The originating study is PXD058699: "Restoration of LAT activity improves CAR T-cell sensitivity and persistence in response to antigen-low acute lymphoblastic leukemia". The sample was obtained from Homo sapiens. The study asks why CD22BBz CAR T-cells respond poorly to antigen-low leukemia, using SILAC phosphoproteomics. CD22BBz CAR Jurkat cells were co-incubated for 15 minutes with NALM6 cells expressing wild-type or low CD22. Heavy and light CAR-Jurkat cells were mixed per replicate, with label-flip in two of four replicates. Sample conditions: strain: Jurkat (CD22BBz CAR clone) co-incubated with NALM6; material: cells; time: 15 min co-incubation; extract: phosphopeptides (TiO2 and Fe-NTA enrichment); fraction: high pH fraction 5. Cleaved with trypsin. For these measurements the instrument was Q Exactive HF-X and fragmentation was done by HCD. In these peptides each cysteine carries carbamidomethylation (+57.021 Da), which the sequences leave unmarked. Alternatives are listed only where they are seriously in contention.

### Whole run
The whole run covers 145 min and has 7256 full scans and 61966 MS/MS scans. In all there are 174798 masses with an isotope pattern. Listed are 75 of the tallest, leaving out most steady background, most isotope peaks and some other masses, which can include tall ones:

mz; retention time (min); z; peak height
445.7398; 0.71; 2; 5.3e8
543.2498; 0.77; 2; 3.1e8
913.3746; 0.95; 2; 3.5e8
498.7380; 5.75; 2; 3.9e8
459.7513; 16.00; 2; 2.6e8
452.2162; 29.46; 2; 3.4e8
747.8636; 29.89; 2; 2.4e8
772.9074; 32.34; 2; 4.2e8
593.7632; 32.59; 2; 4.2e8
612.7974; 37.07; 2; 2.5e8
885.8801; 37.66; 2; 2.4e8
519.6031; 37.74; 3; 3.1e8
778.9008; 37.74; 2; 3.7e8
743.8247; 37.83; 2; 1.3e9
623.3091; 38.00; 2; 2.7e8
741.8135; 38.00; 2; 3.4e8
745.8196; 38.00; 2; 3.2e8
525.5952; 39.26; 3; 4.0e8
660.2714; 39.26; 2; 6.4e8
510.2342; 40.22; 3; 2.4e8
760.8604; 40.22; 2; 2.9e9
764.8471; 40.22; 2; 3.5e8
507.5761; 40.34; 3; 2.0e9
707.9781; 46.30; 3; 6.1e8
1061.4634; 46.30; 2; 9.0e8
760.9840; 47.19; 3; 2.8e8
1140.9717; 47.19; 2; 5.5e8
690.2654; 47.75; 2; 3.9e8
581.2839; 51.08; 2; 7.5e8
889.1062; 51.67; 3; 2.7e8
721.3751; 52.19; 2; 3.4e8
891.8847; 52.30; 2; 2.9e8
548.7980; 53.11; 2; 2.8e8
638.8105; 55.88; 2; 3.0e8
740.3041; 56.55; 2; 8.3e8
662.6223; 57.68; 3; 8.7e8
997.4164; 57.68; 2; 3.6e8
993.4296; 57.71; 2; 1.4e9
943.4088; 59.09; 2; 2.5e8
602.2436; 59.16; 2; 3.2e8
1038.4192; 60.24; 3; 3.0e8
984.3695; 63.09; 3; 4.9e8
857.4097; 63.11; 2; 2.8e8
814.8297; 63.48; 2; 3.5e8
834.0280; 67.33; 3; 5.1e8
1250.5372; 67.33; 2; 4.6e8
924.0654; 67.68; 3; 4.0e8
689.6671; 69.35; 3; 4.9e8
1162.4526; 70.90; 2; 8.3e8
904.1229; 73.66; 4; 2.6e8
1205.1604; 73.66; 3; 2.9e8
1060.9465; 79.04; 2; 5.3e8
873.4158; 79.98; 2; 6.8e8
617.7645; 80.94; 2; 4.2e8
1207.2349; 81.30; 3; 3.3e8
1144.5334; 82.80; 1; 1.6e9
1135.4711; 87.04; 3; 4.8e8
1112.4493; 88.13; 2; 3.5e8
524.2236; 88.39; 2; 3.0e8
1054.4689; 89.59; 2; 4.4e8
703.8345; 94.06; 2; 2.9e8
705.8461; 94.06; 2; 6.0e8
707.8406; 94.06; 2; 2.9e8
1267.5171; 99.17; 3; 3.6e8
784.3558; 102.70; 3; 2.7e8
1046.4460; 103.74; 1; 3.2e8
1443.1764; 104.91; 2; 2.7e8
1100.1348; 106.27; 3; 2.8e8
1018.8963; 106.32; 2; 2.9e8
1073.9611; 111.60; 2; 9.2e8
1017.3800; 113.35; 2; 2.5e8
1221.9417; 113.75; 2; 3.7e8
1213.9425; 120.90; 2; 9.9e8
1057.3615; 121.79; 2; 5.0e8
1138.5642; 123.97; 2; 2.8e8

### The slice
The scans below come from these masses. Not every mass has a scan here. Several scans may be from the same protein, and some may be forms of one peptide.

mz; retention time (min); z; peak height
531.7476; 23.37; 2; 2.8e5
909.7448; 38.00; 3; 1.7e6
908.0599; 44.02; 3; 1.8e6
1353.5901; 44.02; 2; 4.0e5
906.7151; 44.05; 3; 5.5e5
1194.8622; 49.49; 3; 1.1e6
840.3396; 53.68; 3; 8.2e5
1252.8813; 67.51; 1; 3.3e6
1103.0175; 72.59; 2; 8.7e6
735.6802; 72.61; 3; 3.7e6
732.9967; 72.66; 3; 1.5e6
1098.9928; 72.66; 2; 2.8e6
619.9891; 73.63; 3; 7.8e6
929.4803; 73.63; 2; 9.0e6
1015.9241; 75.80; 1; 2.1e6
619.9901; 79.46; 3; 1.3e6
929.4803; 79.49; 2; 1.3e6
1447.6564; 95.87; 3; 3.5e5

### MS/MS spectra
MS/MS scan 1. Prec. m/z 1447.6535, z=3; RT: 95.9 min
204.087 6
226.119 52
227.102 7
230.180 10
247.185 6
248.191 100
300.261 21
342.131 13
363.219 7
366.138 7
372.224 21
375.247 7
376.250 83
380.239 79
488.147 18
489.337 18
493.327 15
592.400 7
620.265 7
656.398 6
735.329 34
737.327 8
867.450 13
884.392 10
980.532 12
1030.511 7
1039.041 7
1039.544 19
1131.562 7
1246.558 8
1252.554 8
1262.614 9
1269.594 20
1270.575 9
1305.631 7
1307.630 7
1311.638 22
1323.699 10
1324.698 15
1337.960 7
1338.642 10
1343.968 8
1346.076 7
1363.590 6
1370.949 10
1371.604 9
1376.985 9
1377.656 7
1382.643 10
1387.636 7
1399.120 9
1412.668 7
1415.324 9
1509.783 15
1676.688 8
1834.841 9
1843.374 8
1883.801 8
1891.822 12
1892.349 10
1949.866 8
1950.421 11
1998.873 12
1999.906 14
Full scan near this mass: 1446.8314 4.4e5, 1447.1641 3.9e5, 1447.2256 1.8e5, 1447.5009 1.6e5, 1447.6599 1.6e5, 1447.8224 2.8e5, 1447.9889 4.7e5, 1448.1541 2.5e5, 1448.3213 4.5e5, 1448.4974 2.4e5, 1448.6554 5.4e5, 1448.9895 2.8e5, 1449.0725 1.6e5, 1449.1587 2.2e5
Best hit: VDPEDTNLNQDS(+79.97)AK(+4.03)ELEDS(+79.97)PQENVSVTEIIK(+4.03)PCDDPK(+4.03)
Match confidence: 75%
Could also be: VDPEDT(+79.97)NLNQDSAK(+4.03)ELEDS(+79.97)PQENVSVTEIIK(+4.03)PCDDPK(+4.03) (10%)
The peaks do not settle the modification site.
Ion assignments (first sequence):
- 248.191: y2
- 735.329: y6
- 488.147: internal PCDD
- 1324.698: y11 M+1
- 1999.906: b18-H3PO4
- 867.450: y7
- 342.131: internal DPE
- 980.532: y8
- 884.392: b8
- 230.180: y2-H2O
- 1323.699: y11
- 620.265: y5-H2O
- 1039.041: y18(2+)
- 363.219: y3

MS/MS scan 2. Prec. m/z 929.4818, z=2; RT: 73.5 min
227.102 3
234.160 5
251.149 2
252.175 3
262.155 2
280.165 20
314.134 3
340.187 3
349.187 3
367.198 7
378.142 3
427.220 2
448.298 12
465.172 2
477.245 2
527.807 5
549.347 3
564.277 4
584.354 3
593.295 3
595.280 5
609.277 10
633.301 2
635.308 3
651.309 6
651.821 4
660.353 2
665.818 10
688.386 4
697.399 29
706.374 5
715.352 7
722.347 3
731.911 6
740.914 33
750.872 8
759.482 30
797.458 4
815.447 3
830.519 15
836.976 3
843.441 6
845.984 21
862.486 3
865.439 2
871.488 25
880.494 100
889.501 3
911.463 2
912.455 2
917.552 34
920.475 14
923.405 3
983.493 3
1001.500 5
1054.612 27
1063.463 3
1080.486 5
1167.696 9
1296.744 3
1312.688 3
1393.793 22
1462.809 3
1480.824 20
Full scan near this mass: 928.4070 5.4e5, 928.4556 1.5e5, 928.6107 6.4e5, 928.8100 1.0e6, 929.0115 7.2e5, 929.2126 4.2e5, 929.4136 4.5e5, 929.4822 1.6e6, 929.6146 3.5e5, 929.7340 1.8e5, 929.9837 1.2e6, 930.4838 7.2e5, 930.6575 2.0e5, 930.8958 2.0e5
Best hit: S(+79.97)PISPELHSAPLTPVAR(+6.02)
Match confidence: 99%
Ion assignments:
- 880.494: parent-H3PO4(2+)
- 917.552: y9
- 740.914: y14(2+)
- 759.482: y7
- 697.399: y13(2+)
- 1054.612: y10
- 1393.793: y13
- 845.984: y16(2+)
- 280.165: b3-H3PO4
- 1480.824: y14
- 830.519: y8
- 920.475: parent-H2O(2+)
- 448.298: y4
- 1167.696: y11
- 367.198: b4-H3PO4
- 731.911: y14-H2O(2+)
- 843.441: b8-H3PO4
- 1001.500: b10-H3PO4
- 527.807: y10(2+)
- 706.374: b7-H3PO4
- 797.458: y15(2+)
- 564.277: internal PELHS
- 378.142: b3
- 584.354: y11(2+)
- 549.347: y5
- 314.134: internal SPE
- 836.976: y16-H2O(2+)
- 593.295: b6-H3PO4
- 252.175: y2
- 1296.744: y12
- 1462.809: y14-H2O
- 923.405: b8-H2O
- 227.102: internal PE
- 340.187: internal PEL
- 1312.688: b13-H3PO4
- 477.245: internal PELH
- 427.220: internal ISPE
- 465.172: b4
- 251.149: internal LH

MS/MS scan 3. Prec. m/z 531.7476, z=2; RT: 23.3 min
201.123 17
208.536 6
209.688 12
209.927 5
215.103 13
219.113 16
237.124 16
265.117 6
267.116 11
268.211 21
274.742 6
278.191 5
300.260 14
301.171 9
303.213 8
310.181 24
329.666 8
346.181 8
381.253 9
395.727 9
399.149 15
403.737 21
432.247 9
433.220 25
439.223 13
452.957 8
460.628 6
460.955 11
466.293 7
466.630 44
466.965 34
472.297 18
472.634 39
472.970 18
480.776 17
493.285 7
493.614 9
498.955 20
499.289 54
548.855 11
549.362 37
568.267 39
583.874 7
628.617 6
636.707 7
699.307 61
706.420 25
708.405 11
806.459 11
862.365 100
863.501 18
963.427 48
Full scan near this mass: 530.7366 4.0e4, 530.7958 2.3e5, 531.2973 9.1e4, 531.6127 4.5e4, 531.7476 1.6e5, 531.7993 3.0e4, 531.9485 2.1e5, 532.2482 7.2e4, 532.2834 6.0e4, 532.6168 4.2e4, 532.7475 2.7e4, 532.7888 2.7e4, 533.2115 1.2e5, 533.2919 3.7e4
Best hit: VTYMEEER(+6.02)
Match confidence: 99%
Ion assignments:
- 862.365: y6
- 699.307: y5
- 568.267: y4
- 310.181: y2
- 201.123: b2
- 439.223: y3

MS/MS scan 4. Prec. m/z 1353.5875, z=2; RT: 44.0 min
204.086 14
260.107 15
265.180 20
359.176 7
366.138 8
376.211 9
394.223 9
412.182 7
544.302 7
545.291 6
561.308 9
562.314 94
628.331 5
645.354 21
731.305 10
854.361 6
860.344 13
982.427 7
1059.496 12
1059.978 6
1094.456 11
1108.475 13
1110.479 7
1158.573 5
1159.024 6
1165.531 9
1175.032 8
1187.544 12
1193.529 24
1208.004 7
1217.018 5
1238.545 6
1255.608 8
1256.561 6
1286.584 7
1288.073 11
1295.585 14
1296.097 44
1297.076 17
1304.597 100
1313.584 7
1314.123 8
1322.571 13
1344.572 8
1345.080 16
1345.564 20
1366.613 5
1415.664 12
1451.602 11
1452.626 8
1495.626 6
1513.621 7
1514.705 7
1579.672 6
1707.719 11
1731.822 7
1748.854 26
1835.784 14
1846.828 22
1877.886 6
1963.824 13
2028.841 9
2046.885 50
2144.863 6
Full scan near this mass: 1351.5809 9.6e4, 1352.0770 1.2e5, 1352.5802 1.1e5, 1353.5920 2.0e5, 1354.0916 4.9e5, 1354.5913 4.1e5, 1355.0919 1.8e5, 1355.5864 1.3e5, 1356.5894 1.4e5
Best hit: MQVDQEEPHVEEQQQQT(+79.97)PAENK(+4.03)
Match confidence: 99%
Ion assignments:
- 1304.597: parent-H3PO4(2+)
- 562.314: y5
- 2046.885: b17-H3PO4
- 1748.854: y15-H3PO4
- 1193.529: b10
- 1846.828: y15
- 645.354: y6-H3PO4
- 265.180: y2
- 1345.080: parent-NH3(2+)
- 260.107: b2
- 1835.784: b15
- 1322.571: b11
- 1108.475: y18-NH3(2+)
- 860.344: b7
- 1963.824: b16
- 1415.664: y12-H3PO4
- 1288.073: y21(2+)
- 1094.456: b9
- 1451.602: b12
- 1707.719: b14
- 731.305: b6
- 394.223: y3
- 376.211: y3-H2O
- 1165.531: a10
- 1175.032: y20-H3PO4(2+)
- 1344.572: parent-H2O(2+)
- 544.302: y5-H2O
- 1110.479: y9-NH3
- 982.427: b16(2+)
- 412.182: internal PAEN
- 359.176: b3
- 1877.886: y16-H3PO4
- 1579.672: b13
- 854.361: b14(2+)
- 2144.863: b17
- 545.291: y5-NH3
- 1238.545: y10-NH3
- 1495.626: y12-H2O
- 1366.613: y11-H2O

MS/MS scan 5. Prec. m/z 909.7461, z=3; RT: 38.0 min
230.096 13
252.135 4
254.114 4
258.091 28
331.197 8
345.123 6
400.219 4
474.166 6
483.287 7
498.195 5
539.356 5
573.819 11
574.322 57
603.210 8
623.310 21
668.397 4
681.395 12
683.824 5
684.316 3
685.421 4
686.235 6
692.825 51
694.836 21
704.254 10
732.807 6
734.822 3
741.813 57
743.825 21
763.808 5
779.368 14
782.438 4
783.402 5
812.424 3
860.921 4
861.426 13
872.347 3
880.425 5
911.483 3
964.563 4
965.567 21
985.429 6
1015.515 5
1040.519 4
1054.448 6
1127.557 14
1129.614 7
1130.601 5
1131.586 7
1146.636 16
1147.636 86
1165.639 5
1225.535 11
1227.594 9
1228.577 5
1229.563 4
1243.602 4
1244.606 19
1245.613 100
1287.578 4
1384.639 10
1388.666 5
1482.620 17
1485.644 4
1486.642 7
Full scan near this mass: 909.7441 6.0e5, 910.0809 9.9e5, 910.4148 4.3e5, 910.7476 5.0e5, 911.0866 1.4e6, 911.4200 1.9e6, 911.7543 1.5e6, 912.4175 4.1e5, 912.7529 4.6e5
Best hit: unassigned

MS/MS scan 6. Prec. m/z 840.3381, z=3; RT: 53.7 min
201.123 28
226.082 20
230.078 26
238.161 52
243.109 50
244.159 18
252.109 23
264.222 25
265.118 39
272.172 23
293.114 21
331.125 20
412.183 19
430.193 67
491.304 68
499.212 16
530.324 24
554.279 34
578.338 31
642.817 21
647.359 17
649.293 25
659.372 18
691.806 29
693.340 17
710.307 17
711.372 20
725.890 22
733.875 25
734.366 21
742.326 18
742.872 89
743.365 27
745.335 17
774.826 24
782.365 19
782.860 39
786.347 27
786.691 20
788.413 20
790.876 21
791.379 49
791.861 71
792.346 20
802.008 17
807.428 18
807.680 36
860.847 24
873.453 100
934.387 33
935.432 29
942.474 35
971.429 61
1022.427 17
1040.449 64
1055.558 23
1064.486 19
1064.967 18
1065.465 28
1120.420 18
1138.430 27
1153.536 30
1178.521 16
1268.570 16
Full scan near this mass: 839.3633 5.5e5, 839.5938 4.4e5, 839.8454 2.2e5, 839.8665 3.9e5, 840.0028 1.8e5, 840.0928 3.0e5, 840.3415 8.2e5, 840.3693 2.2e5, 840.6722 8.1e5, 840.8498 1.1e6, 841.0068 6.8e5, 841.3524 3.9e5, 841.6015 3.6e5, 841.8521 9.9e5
Best hit: YEK(+4.03)EFGDGS(+79.97)DENEM(+15.99)EEHELK(+4.03)
Match confidence: 99%
Ion assignments:
- 265.118: a2
- 807.680: parent-H3PO4(3+)
- 554.279: b4
- 934.387: y16-H3PO4(2+)
- 935.432: y7
- 1065.465: y18-H3PO4(2+) M+1
- 264.222: y2
- 860.847: y15-H3PO4(2+)
- 774.826: y13-H3PO4(2+)
- 530.324: y4
- 293.114: b2
- 788.413: y6
- 1064.486: y8
- 1064.967: y18-H3PO4(2+)
- 659.372: y5
- 1178.521: y9

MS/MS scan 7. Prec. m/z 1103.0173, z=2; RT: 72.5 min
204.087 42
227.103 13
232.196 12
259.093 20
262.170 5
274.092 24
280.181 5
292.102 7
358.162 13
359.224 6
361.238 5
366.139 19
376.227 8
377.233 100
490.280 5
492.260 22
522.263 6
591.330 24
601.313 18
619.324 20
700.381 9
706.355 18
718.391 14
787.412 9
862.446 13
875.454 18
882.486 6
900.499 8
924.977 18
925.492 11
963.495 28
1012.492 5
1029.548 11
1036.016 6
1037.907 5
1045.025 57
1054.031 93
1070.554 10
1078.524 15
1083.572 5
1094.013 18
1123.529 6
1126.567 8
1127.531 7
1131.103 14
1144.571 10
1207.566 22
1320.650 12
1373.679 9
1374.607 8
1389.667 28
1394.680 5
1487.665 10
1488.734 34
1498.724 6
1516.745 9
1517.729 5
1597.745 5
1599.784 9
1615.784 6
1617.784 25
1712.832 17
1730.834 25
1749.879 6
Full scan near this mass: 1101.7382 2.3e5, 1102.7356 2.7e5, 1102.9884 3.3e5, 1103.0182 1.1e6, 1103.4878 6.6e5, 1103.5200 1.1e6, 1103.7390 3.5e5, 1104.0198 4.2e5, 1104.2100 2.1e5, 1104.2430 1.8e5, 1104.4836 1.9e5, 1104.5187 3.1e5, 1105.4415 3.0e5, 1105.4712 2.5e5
Best hit: EEVK(+4.03)EVS(+79.97)IEDTGVDVDPEK(+4.03)
Match confidence: 99%
Ion assignments:
- 377.233: y3
- 1054.031: parent-H3PO4(2+)
- 1488.734: y14-H3PO4
- 963.495: y9
- 1389.667: y13-H3PO4
- 1730.834: b16-H3PO4
- 1617.784: y15-H3PO4
- 591.330: y5
- 492.260: y4
- 1207.566: y11
- 259.093: b2
- 619.324: b5
- 706.355: y6
- 1094.013: parent-H2O(2+)
- 875.454: y16-H3PO4(2+)
- 601.313: b5-H2O
- 1078.524: y10
- 718.391: b6
- 862.446: y8
- 227.103: internal PE
- 358.162: b3
- 1320.650: y12
- 232.196: internal VK(+4.03)
- 1029.548: b9-H3PO4
- 1144.571: b10-H3PO4
- 1516.745: b14-H3PO4
- 787.412: b7-H3PO4
- 700.381: b6-H2O
- 900.499: b8-H3PO4
- 1127.531: b9
- 359.224: y3-H2O
- 262.170: y2-H2O
- 280.181: y2
- 361.238: internal EVK(+4.03)
- 490.280: b4

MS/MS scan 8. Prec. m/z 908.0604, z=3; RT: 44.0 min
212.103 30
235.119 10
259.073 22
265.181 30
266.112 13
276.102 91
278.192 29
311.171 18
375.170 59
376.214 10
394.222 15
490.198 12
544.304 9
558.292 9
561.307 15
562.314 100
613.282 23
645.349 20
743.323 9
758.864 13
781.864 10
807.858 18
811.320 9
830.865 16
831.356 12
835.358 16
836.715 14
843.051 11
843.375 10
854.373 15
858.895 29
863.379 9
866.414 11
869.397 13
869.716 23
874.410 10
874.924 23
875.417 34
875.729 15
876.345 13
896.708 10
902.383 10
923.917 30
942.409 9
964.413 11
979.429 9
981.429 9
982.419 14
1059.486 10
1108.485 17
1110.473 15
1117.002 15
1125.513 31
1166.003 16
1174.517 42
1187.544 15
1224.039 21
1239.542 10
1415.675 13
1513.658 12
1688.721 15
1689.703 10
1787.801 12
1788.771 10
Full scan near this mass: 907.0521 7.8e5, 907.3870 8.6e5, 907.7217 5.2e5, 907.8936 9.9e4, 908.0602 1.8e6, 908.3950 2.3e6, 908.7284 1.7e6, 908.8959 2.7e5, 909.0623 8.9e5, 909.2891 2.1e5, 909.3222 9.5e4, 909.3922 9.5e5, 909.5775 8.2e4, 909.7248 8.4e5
Compared with scan 4, the neutral mass is about 16.00 Da heavier. The peaks in common include scan 4's y2, y3 and y5. Shifted by that mass: that scan's b2 to 276.102, b3 to 375.170, b7 to 876.345, b9 to 1110.473.
Best hit: M(+15.99)QVDQEEPHVEEQQQQT(+79.97)PAENK(+4.03)
Match confidence: 90%
Ion assignments:
- 562.314: y5
- 276.102: b2
- 375.170: b3
- 1174.517: y19(2+)
- 1125.513: y19-H3PO4(2+)
- 212.103: b2-CH4SO
- 265.181: y2
- 923.917: y15(2+)
- 874.924: y15-H3PO4(2+)
- 259.073: b2-NH3
- 1224.039: y20(2+)
- 645.349: y6-H3PO4
- 311.171: b3-CH4SO
- 1108.485: y18-NH3(2+)
- 1166.003: y19-NH3(2+)
- 394.222: y3
- 1110.473: b9
- 854.373: y7-NH3
- 1117.002: y18(2+)
- 982.419: y8-NH3
- 1415.675: y12-H3PO4
- 876.345: b7
- 490.198: b4
- 1513.658: y12
- 376.214: y3-H2O
- 235.119: internal PH
- 902.383: parent-NH3(3+)
- 979.429: y16-H2O(2+)
- 743.323: y6
- 544.304: y5-H2O
- 981.429: y8-H2O

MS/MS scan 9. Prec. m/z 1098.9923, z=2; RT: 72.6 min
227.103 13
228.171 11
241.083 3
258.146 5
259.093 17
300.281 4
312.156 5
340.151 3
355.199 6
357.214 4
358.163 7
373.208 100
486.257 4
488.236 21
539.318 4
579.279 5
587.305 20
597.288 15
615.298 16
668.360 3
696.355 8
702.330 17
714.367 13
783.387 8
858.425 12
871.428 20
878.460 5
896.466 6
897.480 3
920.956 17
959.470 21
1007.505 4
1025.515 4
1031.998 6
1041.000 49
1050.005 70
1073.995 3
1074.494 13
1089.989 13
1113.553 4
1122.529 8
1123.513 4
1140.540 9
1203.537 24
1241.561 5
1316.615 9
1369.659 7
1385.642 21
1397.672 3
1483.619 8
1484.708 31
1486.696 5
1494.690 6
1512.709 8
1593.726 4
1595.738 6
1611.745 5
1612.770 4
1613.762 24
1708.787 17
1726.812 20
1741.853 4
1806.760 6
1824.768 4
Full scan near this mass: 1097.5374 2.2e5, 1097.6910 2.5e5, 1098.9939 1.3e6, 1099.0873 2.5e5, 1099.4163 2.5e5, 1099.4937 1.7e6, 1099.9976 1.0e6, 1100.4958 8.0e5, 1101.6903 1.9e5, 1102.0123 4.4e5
Best hit: EEVKEVS(+79.97)IEDTGVDVDPEK
Match confidence: 99%
Ion assignments:
- 373.208: y3
- 1050.005: parent-H3PO4(2+)
- 1484.708: y14-H3PO4
- 1613.762: y15-H3PO4
- 1203.537: y11
- 1385.642: y13-H3PO4
- 959.470: y9
- 488.236: y4
- 871.428: y16-H3PO4(2+)
- 587.305: y5
- 1726.812: b16-H3PO4
- 259.093: b2
- 920.956: y17-H3PO4(2+)
- 702.330: y6
- 615.298: b5
- 597.288: b5-H2O
- 714.367: b6
- 1074.494: y10
- 1089.989: parent-H2O(2+)
- 227.103: internal PE
- 858.425: y8
- 228.171: internal VK
- 1316.615: y12
- 1140.540: b10-H3PO4
- 783.387: b7-H3PO4
- 1512.709: b14-H3PO4
- 1483.619: y13
- 696.355: b6-H2O
- 358.163: b3
- 896.466: b8-H3PO4
- 355.199: y3-H2O
- 1806.760: b16-H2O
- 312.156: internal VDP
- 258.146: y2-H2O
- 486.257: b4
- 1025.515: b9-H3PO4
- 1741.853: y16-H3PO4
- 357.214: internal EVK
- 1824.768: b16
- 340.151: b3-H2O
- 1397.672: b13-H3PO4
- 241.083: b2-H2O

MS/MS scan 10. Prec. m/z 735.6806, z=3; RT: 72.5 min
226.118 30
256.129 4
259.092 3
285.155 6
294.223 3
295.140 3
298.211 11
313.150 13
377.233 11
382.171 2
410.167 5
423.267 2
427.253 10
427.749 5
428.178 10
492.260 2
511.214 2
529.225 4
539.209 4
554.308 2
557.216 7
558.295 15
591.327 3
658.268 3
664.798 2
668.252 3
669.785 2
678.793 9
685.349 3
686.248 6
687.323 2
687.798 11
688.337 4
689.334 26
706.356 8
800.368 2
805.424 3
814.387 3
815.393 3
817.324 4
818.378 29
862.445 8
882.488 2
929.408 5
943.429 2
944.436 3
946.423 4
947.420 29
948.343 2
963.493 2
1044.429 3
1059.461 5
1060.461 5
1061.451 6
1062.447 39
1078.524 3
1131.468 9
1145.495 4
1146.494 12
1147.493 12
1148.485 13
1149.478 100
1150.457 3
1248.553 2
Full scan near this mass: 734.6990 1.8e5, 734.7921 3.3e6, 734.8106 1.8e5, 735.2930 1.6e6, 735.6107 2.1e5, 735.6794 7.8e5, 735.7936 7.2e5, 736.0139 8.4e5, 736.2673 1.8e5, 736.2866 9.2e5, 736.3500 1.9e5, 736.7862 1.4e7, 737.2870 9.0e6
Same neutral mass as scan 7, at another charge and at about the same time. Recurring here: scan 7's b2, y3, y4, y5, y6, y8, y9 and y10.
Best hit: EEVK(+4.03)EVS(+79.97)IEDTGVDVDPEK(+4.03)
Match confidence: 90%
Ion assignments:
- 689.334: y6-NH3
- 377.233: y3
- 706.356: y6
- 862.445: y8
- 1078.524: y10
- 805.424: y7
- 591.327: y5
- 259.092: b2
- 492.260: y4
- 963.493: y9

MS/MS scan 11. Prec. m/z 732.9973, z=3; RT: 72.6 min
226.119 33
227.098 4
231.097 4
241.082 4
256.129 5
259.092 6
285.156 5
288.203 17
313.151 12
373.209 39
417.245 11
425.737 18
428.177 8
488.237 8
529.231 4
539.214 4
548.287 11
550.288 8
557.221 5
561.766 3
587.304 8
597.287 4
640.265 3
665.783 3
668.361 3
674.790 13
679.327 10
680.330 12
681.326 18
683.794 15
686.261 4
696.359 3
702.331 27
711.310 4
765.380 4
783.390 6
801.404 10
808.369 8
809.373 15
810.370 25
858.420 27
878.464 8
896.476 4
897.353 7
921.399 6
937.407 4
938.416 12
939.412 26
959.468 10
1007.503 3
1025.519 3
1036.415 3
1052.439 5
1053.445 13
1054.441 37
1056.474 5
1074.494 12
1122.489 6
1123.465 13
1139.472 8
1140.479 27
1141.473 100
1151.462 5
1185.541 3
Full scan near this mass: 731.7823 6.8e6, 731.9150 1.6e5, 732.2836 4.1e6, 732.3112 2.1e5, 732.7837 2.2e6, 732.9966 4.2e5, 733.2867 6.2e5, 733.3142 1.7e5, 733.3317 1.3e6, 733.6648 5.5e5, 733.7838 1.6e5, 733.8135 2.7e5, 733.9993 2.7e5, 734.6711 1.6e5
Same neutral mass as scan 9, in a different charge state and at about the same time. Shared peaks include scan 9's b2, y3, y4, y5, y6, y8, y9 and y10.
Best hit: EEVKEVS(+79.97)IEDTGVDVDPEK
Match confidence: 99%
Ion assignments:
- 373.209: y3
- 702.331: y6
- 858.420: y8
- 1074.494: y10
- 801.404: y7
- 959.468: y9
- 488.237: y4
- 587.304: y5
- 259.092: b2
- 783.390: b7-H3PO4
- 241.082: b2-H2O
- 597.287: b5-H2O
- 896.476: b8-H3PO4
- 231.097: a2
- 696.359: b6-H2O
- 1025.519: b9-H3PO4

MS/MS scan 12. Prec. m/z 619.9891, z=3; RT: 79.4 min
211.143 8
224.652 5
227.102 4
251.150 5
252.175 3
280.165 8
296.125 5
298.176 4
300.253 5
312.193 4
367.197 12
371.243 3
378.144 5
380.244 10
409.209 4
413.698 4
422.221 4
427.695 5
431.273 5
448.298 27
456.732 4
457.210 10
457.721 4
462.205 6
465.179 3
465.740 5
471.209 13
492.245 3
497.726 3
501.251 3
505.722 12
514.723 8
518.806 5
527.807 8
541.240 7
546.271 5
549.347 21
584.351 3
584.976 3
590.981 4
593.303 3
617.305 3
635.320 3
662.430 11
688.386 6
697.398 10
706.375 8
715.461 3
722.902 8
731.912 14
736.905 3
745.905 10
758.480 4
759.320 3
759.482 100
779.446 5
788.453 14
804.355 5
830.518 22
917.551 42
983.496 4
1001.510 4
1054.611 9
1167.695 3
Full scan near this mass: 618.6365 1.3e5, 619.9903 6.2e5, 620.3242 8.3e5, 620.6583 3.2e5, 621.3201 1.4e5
Same neutral mass as scan 2, at another charge, but 6 min later. A modification may sit on another residue here, which would move the fragments between the two sites. Shared peaks include scan 2's y7, y8, y9, y10, y10(2+), y11, y11(2+) and y13(2+).
Best hit: SPIS(+79.97)PELHSAPLTPVAR(+6.02)
Match confidence: 95%
Ion assignments:
- 759.482: y7
- 917.551: y9
- 448.298: y4
- 830.518: y8
- 549.347: y5
- 731.912: y14-H3PO4(2+)
- 788.453: y15-H3PO4(2+)
- 471.209: b8(2+)
- 367.197: b4-H3PO4
- 505.722: b9-H2O(2+)
- 662.430: y6
- 380.244: y7(2+)
- 697.398: y13(2+)
- 1054.611: y10
- 527.807: y10(2+)
- 706.375: b7-H3PO4
- 514.723: b9(2+)
- 211.143: internal PI
- 280.165: b3-H2O
- 541.240: b10-H2O(2+)
- 462.205: b8-H2O(2+)
- 431.273: y4-NH3
- 224.652: y4(2+)
- 518.806: y10-H2O(2+)
- 378.144: internal PIS(+79.97)
- 804.355: b7
- 251.150: internal LH
- 465.740: b9-H3PO4(2+)
- 227.102: internal PE
- 422.221: b8-H3PO4(2+)
- 1001.510: b10-H3PO4
- 298.176: b3
- 590.981: y16(3+)
- 312.193: internal PLT
- 371.243: y7-H2O(2+)
- 1167.695: y11
- 635.320: internal PELHSA
- 584.351: y11(2+)
- 252.175: y2
- 465.179: b4
- 501.251: b10-H3PO4(2+)

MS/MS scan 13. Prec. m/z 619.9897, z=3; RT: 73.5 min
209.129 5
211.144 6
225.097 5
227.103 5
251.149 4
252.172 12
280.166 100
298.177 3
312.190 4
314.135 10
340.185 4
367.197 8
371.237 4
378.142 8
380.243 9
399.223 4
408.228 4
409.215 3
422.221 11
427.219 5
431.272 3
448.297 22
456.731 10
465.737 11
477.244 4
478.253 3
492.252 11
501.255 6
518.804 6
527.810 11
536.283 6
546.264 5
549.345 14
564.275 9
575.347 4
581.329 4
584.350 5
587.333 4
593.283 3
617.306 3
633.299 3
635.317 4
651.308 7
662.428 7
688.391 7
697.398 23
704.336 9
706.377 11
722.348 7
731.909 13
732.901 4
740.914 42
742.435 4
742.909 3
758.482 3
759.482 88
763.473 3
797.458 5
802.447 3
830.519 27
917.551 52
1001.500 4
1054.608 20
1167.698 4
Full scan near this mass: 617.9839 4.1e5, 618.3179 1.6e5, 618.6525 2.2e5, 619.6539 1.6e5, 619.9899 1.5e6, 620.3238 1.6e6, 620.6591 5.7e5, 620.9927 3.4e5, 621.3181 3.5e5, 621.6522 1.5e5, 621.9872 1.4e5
Same neutral mass as scan 2, at another charge and at about the same time. The peaks in common include that scan's y9, y10, y10(2+), y11, y11(2+), y13(2+), y14(2+) and y15(2+).
Best hit: S(+79.97)PISPELHSAPLTPVAR(+6.02)
Match confidence: 98%
Ion assignments:
- 280.166: b3-H3PO4
- 759.482: y7
- 917.551: y9
- 740.914: y14(2+)
- 830.519: y8
- 697.398: y13(2+)
- 448.297: y4
- 1054.608: y10
- 549.345: y5
- 731.909: y14-H2O(2+)
- 465.737: b9-H3PO4(2+)
- 527.810: y10(2+)
- 706.377: b7-H3PO4
- 422.221: b8-H3PO4(2+)
- 314.135: internal SPE
- 564.275: internal PELHS
- 380.243: y7(2+)
- 378.142: b3
- 367.197: b4-H3PO4
- 688.391: y13-H2O(2+)
- 662.428: y6
- 211.144: internal PI
- 518.804: y10-H2O(2+)
- 501.255: b10-H3PO4(2+)
- 427.219: internal ISPE
- 797.458: y15(2+)
- 225.097: internal HS
- 227.103: internal PE
- 584.350: y11(2+)
- 587.333: parent-H3PO4(3+)
- 312.190: internal PLT
- 251.149: internal LH
- 340.185: internal PEL
- 635.317: internal PELHSA
- 1001.500: b10-H3PO4
- 371.237: y7-H2O(2+)
- 1167.698: y11
- 477.244: internal PELH
- 575.347: y11-H2O(2+)
- 431.272: y4-NH3
- 298.177: internal PIS

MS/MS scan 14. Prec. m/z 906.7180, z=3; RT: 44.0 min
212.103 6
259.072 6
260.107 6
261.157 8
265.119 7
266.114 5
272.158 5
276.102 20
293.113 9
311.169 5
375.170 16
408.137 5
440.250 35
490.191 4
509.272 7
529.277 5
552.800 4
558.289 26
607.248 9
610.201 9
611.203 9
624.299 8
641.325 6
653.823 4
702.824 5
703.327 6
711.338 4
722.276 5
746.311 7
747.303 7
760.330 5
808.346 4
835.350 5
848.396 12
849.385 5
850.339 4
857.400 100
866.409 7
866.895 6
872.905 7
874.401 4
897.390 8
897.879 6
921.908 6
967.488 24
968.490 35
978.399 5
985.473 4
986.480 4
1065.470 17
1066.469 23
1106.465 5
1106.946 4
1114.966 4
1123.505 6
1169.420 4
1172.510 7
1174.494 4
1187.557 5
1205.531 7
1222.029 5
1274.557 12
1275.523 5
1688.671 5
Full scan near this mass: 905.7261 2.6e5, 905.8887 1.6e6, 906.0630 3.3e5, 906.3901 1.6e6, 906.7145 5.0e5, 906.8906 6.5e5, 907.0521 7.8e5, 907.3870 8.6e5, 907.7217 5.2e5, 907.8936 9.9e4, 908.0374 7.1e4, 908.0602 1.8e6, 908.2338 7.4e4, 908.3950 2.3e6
Against scan 8, this peptide measures about 4.03 Da lighter. Recurring here: scan 8's b2, b3 and b4. Shifted by that mass, divided by the ion's charge: scan 8's y2 to 261.157, y5 to 558.289, y15(2+) to 921.908, y20(2+) to 1222.029.
Best hit: M(+15.99)QVDQEEPHVEEQQQQT(+79.97)PAENK
Match confidence: 90%
Ion assignments:
- 558.289: y5
- 276.102: b2
- 375.170: b3
- 261.157: y2
- 747.303: b6
- 746.311: y12-H2O(2+)
- 641.325: y6-H3PO4
- 921.908: y15(2+)
- 259.072: b2-NH3
- 212.103: b2-CH4SO
- 1123.505: y19-H3PO4(2+)
- 1222.029: y20(2+)
- 1106.465: y9-NH3
- 722.276: y6-NH3
- 978.399: y8-NH3
- 490.191: b4
- 850.339: y7-NH3

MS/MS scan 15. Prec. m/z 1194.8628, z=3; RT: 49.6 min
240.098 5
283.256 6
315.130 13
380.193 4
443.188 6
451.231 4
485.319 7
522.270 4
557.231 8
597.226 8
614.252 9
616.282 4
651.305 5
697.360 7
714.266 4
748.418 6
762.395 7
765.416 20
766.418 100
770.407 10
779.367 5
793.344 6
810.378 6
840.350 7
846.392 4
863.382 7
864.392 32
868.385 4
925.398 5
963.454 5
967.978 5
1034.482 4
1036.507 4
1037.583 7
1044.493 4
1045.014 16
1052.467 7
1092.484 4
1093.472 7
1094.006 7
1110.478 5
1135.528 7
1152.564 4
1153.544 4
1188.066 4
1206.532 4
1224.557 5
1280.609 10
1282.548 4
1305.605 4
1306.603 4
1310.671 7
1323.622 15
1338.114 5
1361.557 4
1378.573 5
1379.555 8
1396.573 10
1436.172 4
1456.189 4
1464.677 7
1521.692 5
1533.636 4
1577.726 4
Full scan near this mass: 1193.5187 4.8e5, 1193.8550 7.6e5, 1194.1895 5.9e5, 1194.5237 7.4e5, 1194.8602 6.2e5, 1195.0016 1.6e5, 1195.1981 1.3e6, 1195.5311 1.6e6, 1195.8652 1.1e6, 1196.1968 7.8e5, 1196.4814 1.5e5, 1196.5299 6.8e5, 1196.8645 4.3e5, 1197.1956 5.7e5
Best hit: NAEQNGPVDGQGDNPGPQAAEQGTDTAVPS(+79.97)DSDK(+4.03)K(+4.03)
Match confidence: 90%
Could also be: NAEQNGPVDGQGDNPGPQAAEQGTDTAVPSDS(+79.97)DK(+4.03)K(+4.03) (10%)
The peaks do not settle the modification site.
Ion assignments (first sequence):
- 766.418: y7-H3PO4
- 864.392: y7
- 1045.014: y21-H3PO4(2+)
- 315.130: b3
- 1396.573: b14
- 1280.609: y26-H3PO4(2+)
- 614.252: b6
- 1379.555: b14-NH3
- 597.226: b6-NH3
- 557.231: b5
- 1094.006: y21(2+)
- 1464.677: y30-H3PO4(2+)
- 1037.583: y10-H3PO4
- 1310.671: y13-H3PO4
- 485.319: y4
- 283.256: y2
- 793.344: b8-NH3
- 810.378: b8
- 443.188: b4
- 1338.114: y27-H3PO4(2+)
- 925.398: b9
- 967.978: y19-H3PO4(2+)
- 963.454: y8
- 1110.478: b11
- 1378.573: b14-H2O
- 1521.692: y31-H3PO4(2+)
- 1436.172: y29-H3PO4(2+)
- 522.270: internal PGPQAA
- 1533.636: b16-NH3
- 846.392: y7-H2O
- 714.266: internal PS(+79.97)DSDK(+4.03)
- 451.231: internal PGPQA
- 380.193: internal PGPQ
- 1188.066: y24-H3PO4(2+)

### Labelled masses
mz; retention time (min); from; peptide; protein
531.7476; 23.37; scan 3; VTYMEEER(+6.02); HSPA4
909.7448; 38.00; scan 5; unknown; -
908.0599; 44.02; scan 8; M(+15.99)QVDQEEPHVEEQQQQT(+79.97)PAENK(+4.03); HSPA4
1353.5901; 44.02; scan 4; MQVDQEEPHVEEQQQQT(+79.97)PAENK(+4.03); HSPA4
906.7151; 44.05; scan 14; M(+15.99)QVDQEEPHVEEQQQQT(+79.97)PAENK; HSPA4
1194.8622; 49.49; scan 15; NAEQNGPVDGQGDNPGPQAAEQGTDTAVPS(+79.97)DSDK(+4.03)K(+4.03) (site uncertain); HSPA4
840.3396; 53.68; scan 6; YEK(+4.03)EFGDGS(+79.97)DENEM(+15.99)EEHELK(+4.03); DNAJC21
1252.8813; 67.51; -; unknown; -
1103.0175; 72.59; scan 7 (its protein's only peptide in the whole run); EEVK(+4.03)EVS(+79.97)IEDTGVDVDPEK(+4.03); CKAP2 (rests on one peptide)
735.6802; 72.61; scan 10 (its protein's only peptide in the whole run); EEVK(+4.03)EVS(+79.97)IEDTGVDVDPEK(+4.03); CKAP2 (rests on one peptide)
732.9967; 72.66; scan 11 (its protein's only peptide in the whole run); EEVKEVS(+79.97)IEDTGVDVDPEK; CKAP2 (rests on one peptide)
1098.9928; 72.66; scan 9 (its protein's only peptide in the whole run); EEVKEVS(+79.97)IEDTGVDVDPEK; CKAP2 (rests on one peptide)
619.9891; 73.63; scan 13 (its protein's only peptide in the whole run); S(+79.97)PISPELHSAPLTPVAR(+6.02); KANSL1 (rests on one peptide)
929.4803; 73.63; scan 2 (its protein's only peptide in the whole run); S(+79.97)PISPELHSAPLTPVAR(+6.02); KANSL1 (rests on one peptide)
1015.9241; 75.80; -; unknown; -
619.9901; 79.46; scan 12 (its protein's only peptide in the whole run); SPIS(+79.97)PELHSAPLTPVAR(+6.02); KANSL1 (rests on one peptide)
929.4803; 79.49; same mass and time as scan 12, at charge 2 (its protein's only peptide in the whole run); SPIS(+79.97)PELHSAPLTPVAR(+6.02); KANSL1 (rests on one peptide)
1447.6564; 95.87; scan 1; VDPEDTNLNQDS(+79.97)AK(+4.03)ELEDS(+79.97)PQENVSVTEIIK(+4.03)PCDDPK(+4.03) (site uncertain); DNAJC21

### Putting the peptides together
- Scans 1 and 6: 2 peptides of DnaJ homolog subfamily C member 21 (DNAJC21, Q5F1R6). These scans cover residues 275-294 and 412-448 of its 531 residues.
- Scans 3, 4, 8, 14 and 15: 3 peptides of Heat shock 70 kDa protein 4 (HSPA4, P34932). These scans cover residues 103-110, 522-543 and 799-833 of its 840 residues.